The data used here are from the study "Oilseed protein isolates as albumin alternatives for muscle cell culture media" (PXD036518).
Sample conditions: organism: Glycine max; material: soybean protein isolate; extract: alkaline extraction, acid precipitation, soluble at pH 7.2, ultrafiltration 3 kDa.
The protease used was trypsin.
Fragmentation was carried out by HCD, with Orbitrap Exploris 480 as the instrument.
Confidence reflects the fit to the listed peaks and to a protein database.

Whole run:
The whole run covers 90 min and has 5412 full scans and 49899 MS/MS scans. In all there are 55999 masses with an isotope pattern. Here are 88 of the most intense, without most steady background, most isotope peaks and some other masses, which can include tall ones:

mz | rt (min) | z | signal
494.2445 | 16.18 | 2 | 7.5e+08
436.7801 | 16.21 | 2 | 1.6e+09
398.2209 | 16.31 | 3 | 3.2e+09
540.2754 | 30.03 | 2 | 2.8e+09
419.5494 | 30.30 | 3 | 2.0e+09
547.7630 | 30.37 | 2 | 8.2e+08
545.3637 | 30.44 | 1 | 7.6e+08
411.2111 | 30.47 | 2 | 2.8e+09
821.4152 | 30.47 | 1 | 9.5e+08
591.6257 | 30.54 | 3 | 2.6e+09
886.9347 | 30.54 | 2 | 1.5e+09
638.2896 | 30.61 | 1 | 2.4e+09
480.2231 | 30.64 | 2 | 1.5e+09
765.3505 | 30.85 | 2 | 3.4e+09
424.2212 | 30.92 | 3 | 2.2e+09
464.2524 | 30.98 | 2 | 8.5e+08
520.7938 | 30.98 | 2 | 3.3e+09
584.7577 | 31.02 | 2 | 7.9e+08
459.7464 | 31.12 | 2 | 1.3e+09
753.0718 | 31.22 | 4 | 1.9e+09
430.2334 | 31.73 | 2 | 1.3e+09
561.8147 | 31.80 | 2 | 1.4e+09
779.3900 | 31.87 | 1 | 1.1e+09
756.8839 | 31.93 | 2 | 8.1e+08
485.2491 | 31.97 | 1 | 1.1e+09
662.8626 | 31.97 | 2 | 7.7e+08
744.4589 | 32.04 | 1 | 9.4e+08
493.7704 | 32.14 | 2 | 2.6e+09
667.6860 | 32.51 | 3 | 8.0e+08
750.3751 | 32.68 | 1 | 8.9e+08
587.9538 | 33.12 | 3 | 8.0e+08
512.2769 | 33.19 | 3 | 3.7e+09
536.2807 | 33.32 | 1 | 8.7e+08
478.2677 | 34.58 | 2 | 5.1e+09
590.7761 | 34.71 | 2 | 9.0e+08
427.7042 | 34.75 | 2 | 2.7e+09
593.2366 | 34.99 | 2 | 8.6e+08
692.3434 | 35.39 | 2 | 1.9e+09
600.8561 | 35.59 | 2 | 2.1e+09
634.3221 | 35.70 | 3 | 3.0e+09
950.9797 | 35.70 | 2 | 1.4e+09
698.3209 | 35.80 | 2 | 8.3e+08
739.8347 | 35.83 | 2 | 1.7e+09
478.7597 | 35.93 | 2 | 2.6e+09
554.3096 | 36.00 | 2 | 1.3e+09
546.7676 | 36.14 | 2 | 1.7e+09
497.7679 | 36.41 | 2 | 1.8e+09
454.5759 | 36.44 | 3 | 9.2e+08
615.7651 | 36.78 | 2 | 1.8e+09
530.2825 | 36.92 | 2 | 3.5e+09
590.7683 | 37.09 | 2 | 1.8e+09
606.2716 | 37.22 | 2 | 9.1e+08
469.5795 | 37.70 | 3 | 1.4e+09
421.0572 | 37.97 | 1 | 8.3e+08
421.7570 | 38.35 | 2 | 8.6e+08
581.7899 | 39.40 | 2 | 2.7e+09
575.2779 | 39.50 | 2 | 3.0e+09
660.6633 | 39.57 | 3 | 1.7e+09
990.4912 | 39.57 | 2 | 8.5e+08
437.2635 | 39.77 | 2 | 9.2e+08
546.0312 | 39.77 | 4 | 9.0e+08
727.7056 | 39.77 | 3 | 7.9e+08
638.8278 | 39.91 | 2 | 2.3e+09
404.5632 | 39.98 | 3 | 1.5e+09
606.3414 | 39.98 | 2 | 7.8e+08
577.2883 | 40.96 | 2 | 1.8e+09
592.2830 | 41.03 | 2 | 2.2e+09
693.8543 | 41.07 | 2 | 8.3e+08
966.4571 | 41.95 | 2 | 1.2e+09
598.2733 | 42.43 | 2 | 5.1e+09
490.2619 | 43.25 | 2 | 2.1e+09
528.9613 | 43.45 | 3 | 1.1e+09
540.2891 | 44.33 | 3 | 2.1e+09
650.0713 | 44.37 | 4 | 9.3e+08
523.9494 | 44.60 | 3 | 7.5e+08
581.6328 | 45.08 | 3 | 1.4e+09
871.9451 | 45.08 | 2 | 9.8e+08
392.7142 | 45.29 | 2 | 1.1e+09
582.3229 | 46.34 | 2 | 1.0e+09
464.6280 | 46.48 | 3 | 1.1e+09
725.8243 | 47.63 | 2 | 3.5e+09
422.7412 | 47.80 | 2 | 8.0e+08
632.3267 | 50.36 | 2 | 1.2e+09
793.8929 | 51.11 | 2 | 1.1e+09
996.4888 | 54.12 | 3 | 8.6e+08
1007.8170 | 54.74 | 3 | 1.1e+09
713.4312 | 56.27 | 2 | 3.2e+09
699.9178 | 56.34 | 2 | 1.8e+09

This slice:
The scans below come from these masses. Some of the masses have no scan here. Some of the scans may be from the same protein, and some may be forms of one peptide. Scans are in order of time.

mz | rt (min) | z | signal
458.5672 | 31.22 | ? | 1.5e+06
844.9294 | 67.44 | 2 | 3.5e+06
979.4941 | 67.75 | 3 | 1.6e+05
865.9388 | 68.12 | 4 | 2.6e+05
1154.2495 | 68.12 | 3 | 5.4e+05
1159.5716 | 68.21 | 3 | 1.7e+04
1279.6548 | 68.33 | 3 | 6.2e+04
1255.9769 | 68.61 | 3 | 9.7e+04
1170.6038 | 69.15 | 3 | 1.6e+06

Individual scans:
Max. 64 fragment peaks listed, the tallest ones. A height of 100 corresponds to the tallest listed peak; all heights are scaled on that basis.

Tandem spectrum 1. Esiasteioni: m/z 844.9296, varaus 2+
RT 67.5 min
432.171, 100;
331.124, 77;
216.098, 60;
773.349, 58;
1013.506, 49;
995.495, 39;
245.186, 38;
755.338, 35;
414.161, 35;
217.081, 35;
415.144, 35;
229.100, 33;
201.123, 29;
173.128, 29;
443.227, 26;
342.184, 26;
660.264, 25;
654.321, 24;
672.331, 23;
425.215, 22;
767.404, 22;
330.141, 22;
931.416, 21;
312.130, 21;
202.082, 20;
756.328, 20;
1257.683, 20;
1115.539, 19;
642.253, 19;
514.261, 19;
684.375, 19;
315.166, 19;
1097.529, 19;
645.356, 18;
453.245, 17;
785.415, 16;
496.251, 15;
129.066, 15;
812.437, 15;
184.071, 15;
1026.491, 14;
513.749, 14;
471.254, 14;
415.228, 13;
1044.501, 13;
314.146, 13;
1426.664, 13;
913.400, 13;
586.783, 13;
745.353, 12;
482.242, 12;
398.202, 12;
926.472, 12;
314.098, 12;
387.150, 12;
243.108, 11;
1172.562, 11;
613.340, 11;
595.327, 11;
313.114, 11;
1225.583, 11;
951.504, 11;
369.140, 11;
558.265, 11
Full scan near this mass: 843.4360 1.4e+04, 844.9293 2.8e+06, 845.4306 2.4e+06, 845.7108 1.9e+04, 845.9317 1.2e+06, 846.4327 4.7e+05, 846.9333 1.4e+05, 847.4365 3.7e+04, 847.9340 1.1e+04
Best hit: TNDTPMIGTLAGANSLL
Estimated confidence: 0.99
Alternatives: n/a
Protein: Glycinin G1 (GY1, P04776)
Assignments: 129.066 [AG internal], 173.128 [SL-CO internal], 184.071 [NS-H2O internal], 201.123 [SL internal], 202.082 [NS internal], 216.098 [b2], 217.081 [DT internal], 229.100 [PM internal], 243.108 [GAN internal], 245.186 [y2], 313.114 [b3-H2O], 314.098 [b3-NH3], 314.146 [AGAN internal], 315.166 [NSL internal], 330.141 [GANS internal], 331.124 [b3], 342.184 [PMI internal], 414.161 [b4-H2O], 415.144 [b4-NH3], 432.171 [b4], 613.340 [PMIGTL internal], 642.253 [b6-H2O], 645.356 [y7], 660.264 [b6], 745.353 [a7], 755.338 [b7-H2O], 756.328 [b7-NH3], 773.349 [b7], 913.400 [b9-H2O], 931.416 [b9], 1026.491 [b10-H2O], 1044.501 [b10], 1097.529 [b11-H2O], 1115.539 [b11], 1172.562 [b12], 1225.583 [b13-H2O], 1257.683 [y13], 1426.664 [b15-H2O]

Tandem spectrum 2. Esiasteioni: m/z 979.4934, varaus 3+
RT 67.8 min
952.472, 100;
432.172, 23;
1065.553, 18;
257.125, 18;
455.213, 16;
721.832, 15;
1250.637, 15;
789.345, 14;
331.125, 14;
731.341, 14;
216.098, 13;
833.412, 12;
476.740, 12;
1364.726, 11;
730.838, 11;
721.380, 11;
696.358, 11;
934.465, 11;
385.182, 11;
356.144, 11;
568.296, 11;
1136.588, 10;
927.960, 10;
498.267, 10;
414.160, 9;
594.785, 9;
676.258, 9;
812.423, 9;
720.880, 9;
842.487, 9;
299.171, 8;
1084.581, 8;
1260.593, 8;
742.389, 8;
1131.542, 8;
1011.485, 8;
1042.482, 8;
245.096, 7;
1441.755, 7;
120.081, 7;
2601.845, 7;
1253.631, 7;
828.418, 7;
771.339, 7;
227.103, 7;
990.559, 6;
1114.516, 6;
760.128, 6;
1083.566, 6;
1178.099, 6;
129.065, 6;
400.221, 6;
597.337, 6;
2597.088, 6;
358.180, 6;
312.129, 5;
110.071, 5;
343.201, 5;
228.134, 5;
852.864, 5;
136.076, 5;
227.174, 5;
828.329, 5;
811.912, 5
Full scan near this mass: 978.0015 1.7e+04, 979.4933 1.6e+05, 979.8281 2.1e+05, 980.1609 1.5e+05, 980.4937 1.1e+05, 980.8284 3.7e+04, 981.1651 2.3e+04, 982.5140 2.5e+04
Compared with scan 1, this peptide measures about 1247.61 Da heavier. Shared peaks include scan 1's b2, b3 and b4.
Best hit: TNDTPM(ox)IGTLAGANSLLNALPEEVIQHT
Estimated confidence: 0.90
Alternatives: TNDTP(ox)MIGTLAGANSLLNALPEEVIQHT, probability 0.10
Positional isomers that this scan does not fully resolve.
Protein: Glycinin G1 (GY1, P04776)
Assignments under the best match: 110.071 [immonium H], 129.065 [y2 2+], 216.098 [b2], 227.103 [PE internal], 227.174 [LL internal], 228.134 [LN internal], 245.096 [PM(ox) internal], 257.125 [y2], 299.171 [y5 2+], 331.125 [b3], 356.144 [PEE internal], 358.180 [PM(ox)I internal], 385.182 [y3], 414.160 [b4-H2O], 432.172 [b4], 455.213 [PEEV internal], 476.740 [y8 2+], 498.267 [y4], 568.296 [PEEVI internal], 597.337 [y5], 676.258 [b6], 696.358 [PEEVIQ internal], 771.339 [b7-H2O], 789.345 [b7], 934.465 [y8-H2O], 952.472 [y8], 1042.482 [b10-H2O], 1065.553 [y9], 1114.516 [b11-NH3], 1131.542 [b11], 1136.588 [y10], 1250.637 [y11]

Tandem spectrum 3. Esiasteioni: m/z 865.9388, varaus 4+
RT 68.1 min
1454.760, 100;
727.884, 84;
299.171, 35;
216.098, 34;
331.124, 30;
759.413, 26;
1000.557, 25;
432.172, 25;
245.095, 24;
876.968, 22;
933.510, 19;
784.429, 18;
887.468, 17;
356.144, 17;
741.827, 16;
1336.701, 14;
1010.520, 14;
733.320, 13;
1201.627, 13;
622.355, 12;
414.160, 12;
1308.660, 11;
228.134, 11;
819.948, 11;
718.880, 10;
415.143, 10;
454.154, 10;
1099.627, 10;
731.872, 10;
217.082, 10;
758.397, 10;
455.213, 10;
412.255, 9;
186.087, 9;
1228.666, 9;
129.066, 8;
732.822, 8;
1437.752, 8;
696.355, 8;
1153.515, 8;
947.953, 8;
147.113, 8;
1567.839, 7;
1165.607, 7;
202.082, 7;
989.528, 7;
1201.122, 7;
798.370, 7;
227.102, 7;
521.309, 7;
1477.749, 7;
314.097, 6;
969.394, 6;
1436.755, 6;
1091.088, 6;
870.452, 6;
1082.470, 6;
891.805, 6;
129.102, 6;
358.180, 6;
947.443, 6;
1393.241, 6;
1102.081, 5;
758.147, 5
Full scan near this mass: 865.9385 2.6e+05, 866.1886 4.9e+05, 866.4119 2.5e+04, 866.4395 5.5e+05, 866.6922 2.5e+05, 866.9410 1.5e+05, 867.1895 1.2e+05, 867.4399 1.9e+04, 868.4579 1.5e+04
Best hit: not identified

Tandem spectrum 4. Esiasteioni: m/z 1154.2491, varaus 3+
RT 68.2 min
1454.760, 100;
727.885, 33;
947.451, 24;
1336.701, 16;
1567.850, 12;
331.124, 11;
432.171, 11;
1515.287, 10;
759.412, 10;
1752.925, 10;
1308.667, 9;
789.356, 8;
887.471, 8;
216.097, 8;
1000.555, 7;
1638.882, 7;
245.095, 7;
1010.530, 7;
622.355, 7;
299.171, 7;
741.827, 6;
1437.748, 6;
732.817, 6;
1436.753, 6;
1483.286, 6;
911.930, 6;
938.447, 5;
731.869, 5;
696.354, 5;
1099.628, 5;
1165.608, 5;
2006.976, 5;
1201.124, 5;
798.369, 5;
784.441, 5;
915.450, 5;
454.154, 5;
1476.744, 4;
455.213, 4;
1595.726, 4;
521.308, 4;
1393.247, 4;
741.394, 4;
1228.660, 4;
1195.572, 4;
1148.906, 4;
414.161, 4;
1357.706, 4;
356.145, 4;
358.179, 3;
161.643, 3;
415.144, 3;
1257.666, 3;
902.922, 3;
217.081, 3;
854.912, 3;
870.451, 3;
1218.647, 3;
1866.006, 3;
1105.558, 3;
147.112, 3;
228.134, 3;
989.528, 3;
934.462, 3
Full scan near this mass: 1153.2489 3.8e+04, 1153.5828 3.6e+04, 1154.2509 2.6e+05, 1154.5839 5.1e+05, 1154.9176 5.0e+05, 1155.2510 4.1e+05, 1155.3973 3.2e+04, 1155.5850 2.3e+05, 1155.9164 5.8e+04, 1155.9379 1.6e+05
Best hit: no reliable match

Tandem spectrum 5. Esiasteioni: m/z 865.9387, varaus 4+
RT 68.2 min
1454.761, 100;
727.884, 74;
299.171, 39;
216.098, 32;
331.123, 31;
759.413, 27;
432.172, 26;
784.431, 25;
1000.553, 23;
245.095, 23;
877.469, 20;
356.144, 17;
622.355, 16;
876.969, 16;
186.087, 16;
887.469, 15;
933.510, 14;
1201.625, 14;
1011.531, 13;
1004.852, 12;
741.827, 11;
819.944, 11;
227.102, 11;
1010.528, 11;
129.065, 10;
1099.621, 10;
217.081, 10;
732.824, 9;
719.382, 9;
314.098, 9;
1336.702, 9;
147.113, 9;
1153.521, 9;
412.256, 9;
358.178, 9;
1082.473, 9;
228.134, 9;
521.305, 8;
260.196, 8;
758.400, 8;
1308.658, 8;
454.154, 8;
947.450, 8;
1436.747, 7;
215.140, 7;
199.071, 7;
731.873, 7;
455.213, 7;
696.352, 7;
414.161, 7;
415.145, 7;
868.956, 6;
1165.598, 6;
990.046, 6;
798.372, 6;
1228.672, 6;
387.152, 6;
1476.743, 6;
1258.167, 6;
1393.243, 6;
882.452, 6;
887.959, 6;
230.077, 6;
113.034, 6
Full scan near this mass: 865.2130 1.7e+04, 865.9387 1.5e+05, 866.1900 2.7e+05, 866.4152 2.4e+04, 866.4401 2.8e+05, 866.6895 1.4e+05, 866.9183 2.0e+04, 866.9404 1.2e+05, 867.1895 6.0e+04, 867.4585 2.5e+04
Best hit: no reliable match

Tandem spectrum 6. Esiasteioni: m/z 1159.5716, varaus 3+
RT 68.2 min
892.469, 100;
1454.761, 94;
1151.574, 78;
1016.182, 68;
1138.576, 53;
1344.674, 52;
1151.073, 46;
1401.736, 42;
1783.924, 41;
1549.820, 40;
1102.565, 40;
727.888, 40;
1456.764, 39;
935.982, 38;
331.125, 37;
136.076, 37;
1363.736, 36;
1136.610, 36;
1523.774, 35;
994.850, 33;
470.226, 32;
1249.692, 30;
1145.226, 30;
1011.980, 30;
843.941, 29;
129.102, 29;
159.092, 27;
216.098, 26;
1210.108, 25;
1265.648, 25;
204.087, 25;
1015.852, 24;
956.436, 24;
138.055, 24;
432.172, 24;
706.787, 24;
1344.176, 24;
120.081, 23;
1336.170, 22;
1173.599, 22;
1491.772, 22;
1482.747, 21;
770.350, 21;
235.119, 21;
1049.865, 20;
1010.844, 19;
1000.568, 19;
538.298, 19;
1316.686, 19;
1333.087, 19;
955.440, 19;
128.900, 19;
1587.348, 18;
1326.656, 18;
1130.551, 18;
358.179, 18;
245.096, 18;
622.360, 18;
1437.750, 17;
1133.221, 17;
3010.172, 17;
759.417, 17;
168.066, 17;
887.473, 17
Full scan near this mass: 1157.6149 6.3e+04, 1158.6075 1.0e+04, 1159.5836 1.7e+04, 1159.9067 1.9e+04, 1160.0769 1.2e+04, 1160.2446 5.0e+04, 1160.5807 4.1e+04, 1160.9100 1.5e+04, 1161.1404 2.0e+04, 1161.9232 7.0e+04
Best hit: no confident match

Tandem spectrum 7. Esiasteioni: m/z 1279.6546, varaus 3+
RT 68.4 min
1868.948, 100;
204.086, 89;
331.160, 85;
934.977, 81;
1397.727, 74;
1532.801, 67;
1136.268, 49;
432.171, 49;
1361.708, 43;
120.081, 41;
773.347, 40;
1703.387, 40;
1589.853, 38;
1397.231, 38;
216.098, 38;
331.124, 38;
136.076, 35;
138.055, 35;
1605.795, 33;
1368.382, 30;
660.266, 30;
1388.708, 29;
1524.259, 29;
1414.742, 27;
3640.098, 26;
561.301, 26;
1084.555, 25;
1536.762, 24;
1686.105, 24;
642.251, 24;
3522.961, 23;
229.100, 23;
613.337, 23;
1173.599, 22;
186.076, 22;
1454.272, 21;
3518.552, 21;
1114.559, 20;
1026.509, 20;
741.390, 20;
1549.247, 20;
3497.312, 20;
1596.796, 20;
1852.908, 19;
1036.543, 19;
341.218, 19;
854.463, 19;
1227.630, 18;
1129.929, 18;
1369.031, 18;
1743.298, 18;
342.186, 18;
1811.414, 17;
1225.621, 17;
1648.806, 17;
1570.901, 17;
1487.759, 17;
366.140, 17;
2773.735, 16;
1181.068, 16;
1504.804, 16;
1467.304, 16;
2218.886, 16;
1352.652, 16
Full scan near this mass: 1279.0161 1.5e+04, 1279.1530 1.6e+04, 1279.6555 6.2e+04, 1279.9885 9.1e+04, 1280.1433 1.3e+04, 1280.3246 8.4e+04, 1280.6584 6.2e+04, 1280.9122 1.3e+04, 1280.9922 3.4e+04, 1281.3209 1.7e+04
Against scan 1, this peptide measures about 2148.10 Da heavier. The peaks in common include that scan's b2, b3, b4, b6 and b7.
Best hit: TNDTPMIGTLAGANSLLNALPEEVIQHTFNLKSQQA
Estimated confidence: 0.90
Alternatives: n/a
Protein: Glycinin G1 (GY1, P04776)
Assignments: 120.081 [immonium F], 216.098 [b2], 229.100 [PM internal], 331.124 [b3], 341.218 [LLN internal], 342.186 [PMI internal], 432.171 [b4], 561.301 [y5], 613.337 [PMIGTL internal], 642.251 [b6-H2O], 660.266 [b6], 773.347 [b7], 934.977 [y16 2+], 1036.543 [y9], 1173.599 [y10], 1361.708 [y25 2+], 1388.708 [y26-NH3 2+], 1397.231 [y26 2+], 1397.727 [y12-NH3], 1414.742 [y12], 1532.801 [y29 2+], 1703.387 [y32 2+], 1811.414 [y34 2+], 1868.948 [y16]

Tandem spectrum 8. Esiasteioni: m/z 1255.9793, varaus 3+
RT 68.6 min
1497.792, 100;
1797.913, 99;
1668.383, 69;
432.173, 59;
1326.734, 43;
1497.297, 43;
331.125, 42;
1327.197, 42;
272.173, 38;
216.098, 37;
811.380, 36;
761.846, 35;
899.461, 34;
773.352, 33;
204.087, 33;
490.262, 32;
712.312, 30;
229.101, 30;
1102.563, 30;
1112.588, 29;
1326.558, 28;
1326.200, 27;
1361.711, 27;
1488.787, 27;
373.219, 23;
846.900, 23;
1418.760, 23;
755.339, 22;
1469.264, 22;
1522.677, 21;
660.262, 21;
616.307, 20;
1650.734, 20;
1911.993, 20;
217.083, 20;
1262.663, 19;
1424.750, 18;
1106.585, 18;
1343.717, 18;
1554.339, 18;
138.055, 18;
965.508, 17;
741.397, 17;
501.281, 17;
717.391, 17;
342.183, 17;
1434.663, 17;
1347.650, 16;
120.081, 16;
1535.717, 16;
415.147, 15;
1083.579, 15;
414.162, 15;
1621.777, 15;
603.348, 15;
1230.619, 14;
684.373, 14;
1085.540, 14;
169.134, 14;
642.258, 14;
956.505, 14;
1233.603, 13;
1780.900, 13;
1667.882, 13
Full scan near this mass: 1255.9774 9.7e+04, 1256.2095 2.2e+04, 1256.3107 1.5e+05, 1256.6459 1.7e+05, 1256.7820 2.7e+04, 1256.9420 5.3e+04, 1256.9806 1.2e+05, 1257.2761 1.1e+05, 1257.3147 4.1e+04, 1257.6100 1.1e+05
Against scan 7, the neutral mass is about 71.03 Da lighter. The peaks in common include scan 7's b2, b3, b4, b6 and b7. Moved by the same mass, divided by the ion's charge: that scan's y9 to 965.508 (y8 here), y10 to 1102.563 (y9 here), y12 to 1343.717 (y11 here), y16 to 1797.913 (y15 here), y16 2+ to 899.461 (y15 2+ here).
Best hit: TNDTPMIGTLAGANSLLNALPEEVIQHTFNLKSQQ
Estimated confidence: 0.90
Alternatives: n/a
Protein: Glycinin G1 (GY1, P04776)
Assignments: 120.081 [immonium F], 216.098 [b2], 217.083 [DT internal], 229.101 [PM internal], 331.125 [b3], 342.183 [PMI internal], 414.162 [b4-H2O], 415.147 [b4-NH3], 432.173 [b4], 490.262 [y4], 603.348 [y5], 642.258 [b6-H2O], 660.262 [b6], 717.391 [y6], 755.339 [b7-H2O], 773.352 [b7], 899.461 [y15 2+], 965.508 [y8], 1085.540 [y9-NH3], 1102.563 [y9], 1230.619 [y10], 1326.200 [y24 2+], 1343.717 [y11], 1361.711 [y25 2+], 1488.787 [y28-NH3 2+], 1497.297 [y28 2+], 1497.792 [y28 2+ isotope], 1667.882 [y31 2+], 1780.900 [y15-NH3], 1797.913 [y15]

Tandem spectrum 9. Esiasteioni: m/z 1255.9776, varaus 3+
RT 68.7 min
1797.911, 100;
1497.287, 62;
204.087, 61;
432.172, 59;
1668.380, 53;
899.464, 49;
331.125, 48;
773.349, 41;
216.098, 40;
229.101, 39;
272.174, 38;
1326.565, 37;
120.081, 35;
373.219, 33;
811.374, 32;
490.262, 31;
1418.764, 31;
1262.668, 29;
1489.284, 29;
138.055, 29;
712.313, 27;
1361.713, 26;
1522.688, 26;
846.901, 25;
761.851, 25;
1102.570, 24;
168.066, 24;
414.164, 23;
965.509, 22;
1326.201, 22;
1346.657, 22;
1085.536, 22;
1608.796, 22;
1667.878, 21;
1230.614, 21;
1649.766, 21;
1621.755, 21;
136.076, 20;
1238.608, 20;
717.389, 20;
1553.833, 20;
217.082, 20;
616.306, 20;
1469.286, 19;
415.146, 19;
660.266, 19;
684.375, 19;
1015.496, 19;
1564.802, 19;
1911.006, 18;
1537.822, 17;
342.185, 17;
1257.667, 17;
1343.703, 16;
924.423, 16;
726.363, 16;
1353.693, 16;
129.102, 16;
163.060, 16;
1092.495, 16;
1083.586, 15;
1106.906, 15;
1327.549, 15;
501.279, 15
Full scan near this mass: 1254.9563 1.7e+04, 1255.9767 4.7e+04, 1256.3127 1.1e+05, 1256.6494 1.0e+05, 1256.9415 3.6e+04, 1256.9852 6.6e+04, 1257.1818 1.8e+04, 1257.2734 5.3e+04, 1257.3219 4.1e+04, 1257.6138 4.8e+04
The same precursor as scan 8 and at about the same time. Shared peaks include that scan's y10, y11, y15, y15 2+, y24 2+, y25 2+, y28 2+ and y31 2+.
Best hit: TNDTPMIGTLAGANSLLNALPEEVIQHTFNLKSQQ
Estimated confidence: 0.90
Alternatives: n/a
Protein: Glycinin G1 (GY1, P04776)
Assignments: 120.081 [immonium F], 216.098 [b2], 217.082 [DT internal], 229.101 [PM internal], 331.125 [b3], 342.185 [PMI internal], 414.164 [b4-H2O], 415.146 [b4-NH3], 432.172 [b4], 490.262 [y4], 660.266 [b6], 717.389 [y6], 773.349 [b7], 899.464 [y15 2+], 965.509 [y8], 1085.536 [y9-NH3], 1102.570 [y9], 1230.614 [y10], 1326.201 [y24 2+], 1343.703 [y11], 1361.713 [y25 2+], 1497.287 [y28 2+], 1553.833 [y29 2+], 1667.878 [y31 2+], 1668.380 [y31 2+ isotope], 1797.911 [y15], 1911.006 [y16]

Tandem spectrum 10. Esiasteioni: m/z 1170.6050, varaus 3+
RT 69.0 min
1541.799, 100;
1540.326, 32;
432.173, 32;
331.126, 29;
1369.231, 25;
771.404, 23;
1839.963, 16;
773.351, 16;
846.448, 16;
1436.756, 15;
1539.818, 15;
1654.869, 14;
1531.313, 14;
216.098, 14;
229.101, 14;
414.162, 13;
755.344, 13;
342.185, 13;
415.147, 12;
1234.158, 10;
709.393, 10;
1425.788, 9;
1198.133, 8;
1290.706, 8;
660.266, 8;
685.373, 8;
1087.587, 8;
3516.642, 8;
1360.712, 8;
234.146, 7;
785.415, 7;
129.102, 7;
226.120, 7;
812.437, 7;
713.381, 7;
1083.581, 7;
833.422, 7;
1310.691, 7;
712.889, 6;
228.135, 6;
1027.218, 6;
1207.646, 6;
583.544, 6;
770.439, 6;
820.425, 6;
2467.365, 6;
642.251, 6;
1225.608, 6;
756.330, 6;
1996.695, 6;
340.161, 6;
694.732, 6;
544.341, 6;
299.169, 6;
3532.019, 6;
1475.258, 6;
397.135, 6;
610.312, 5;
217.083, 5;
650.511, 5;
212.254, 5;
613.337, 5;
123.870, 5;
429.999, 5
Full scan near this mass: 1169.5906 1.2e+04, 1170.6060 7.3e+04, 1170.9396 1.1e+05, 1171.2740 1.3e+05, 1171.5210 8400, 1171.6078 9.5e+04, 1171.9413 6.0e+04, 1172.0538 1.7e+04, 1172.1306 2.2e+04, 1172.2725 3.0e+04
Against scan 9, the neutral mass is about 256.12 Da lighter. Recurring here: scan 9's b2, b3, b4, b6 and b7. Moved by the same mass: scan 9's y4 to 234.146 (y2 here), y8 to 709.393 (y6 here), y9 to 846.448 (y7 here), y11 to 1087.587 (y9 here), y15 to 1541.799 (y13 here).
Best hit: TNDTPMIGTLAGANSLLNALPEEVIQHTFNLKS
Estimated confidence: 0.90
Alternatives: n/a
Protein: Glycinin G1 (GY1, P04776)
Assignments: 216.098 [b2], 217.083 [DT internal], 228.135 [LN internal], 229.101 [PM internal], 234.146 [y2], 299.169 [LNA internal], 331.126 [b3], 342.185 [PMI internal], 414.162 [b4-H2O], 415.147 [b4-NH3], 432.173 [b4], 613.337 [PMIGTL internal], 642.251 [b6-H2O], 660.266 [b6], 709.393 [y6], 755.344 [b7-H2O], 756.330 [b7-NH3], 771.404 [y13 2+], 773.351 [b7], 846.448 [y7], 1087.587 [y9], 1198.133 [y22 2+], 1360.712 [y26-NH3 2+], 1369.231 [y26 2+], 1531.313 [y29-NH3 2+], 1539.818 [y29 2+], 1540.326 [y29 2+ isotope], 1541.799 [y13], 1654.869 [y14], 1839.963 [y16]

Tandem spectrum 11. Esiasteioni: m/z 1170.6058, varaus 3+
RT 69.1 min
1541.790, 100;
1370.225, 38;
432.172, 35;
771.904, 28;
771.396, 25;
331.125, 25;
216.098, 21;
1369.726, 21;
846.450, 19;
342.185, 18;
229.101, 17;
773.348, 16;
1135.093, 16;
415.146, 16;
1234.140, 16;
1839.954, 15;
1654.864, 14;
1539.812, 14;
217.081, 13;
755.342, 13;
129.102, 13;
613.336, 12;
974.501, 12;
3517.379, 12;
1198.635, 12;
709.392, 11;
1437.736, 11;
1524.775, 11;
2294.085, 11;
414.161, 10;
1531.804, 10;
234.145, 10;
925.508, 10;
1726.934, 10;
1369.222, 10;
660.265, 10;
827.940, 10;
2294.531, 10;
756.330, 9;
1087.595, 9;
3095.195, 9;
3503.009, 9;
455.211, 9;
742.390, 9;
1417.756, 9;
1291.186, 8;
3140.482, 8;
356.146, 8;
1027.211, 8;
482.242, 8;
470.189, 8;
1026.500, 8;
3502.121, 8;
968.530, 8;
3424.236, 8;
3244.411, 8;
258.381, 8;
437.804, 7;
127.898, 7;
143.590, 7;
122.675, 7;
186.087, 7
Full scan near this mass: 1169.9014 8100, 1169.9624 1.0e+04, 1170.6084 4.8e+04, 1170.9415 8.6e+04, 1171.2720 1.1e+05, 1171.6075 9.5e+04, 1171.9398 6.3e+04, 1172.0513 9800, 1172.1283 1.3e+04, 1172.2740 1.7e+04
Same precursor as scan 10 and at about the same time. Recurring here: scan 10's y7, y9, y13, y13 2+, y14, y16, y26 2+ and y29 2+.
Best hit: TNDTPMIGTLAGANSLLNALPEEVIQHTFNLKS
Estimated confidence: 0.90
Alternatives: n/a
Protein: Glycinin G1 (GY1, P04776)
Assignments: 186.087 [AN internal], 216.098 [b2], 217.081 [DT internal], 229.101 [PM internal], 234.145 [y2], 331.125 [b3], 342.185 [PMI internal], 356.146 [PEE internal], 414.161 [b4-H2O], 415.146 [b4-NH3], 432.172 [b4], 455.211 [PEEV internal], 613.336 [PMIGTL internal], 660.265 [b6], 709.392 [y6], 755.342 [b7-H2O], 756.330 [b7-NH3], 771.396 [y13 2+], 771.904 [y13 2+ isotope], 773.348 [b7], 827.940 [y14 2+], 846.450 [y7], 974.501 [y8], 1026.500 [b10-H2O], 1087.595 [y9], 1369.222 [y26 2+], 1369.726 [y26 2+ isotope], 1370.225 [y26 2+ 2nd isotope], 1524.775 [y13-NH3], 1539.812 [y29 2+], 1541.790 [y13], 1654.864 [y14], 1839.954 [y16]

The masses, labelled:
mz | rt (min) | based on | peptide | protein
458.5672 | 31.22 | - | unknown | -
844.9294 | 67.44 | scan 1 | TNDTPMIGTLAGANSLL | GY1
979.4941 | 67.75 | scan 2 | TNDTPM(ox)IGTLAGANSLLNALPEEVIQHT (site uncertain) | GY1
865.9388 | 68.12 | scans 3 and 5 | unknown | -
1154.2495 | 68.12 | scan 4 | unknown | -
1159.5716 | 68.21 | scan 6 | unknown | -
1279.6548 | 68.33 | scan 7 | TNDTPMIGTLAGANSLLNALPEEVIQHTFNLKSQQA | GY1
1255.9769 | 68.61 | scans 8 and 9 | TNDTPMIGTLAGANSLLNALPEEVIQHTFNLKSQQ | GY1
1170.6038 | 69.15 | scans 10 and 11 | TNDTPMIGTLAGANSLLNALPEEVIQHTFNLKS | GY1

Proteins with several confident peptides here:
- Scans 1, 2, 7, 8, 9, 10 and 11: 5 peptides of Glycinin G1 (GY1, P04776). These scans cover residues 436-471 of its 495 residues.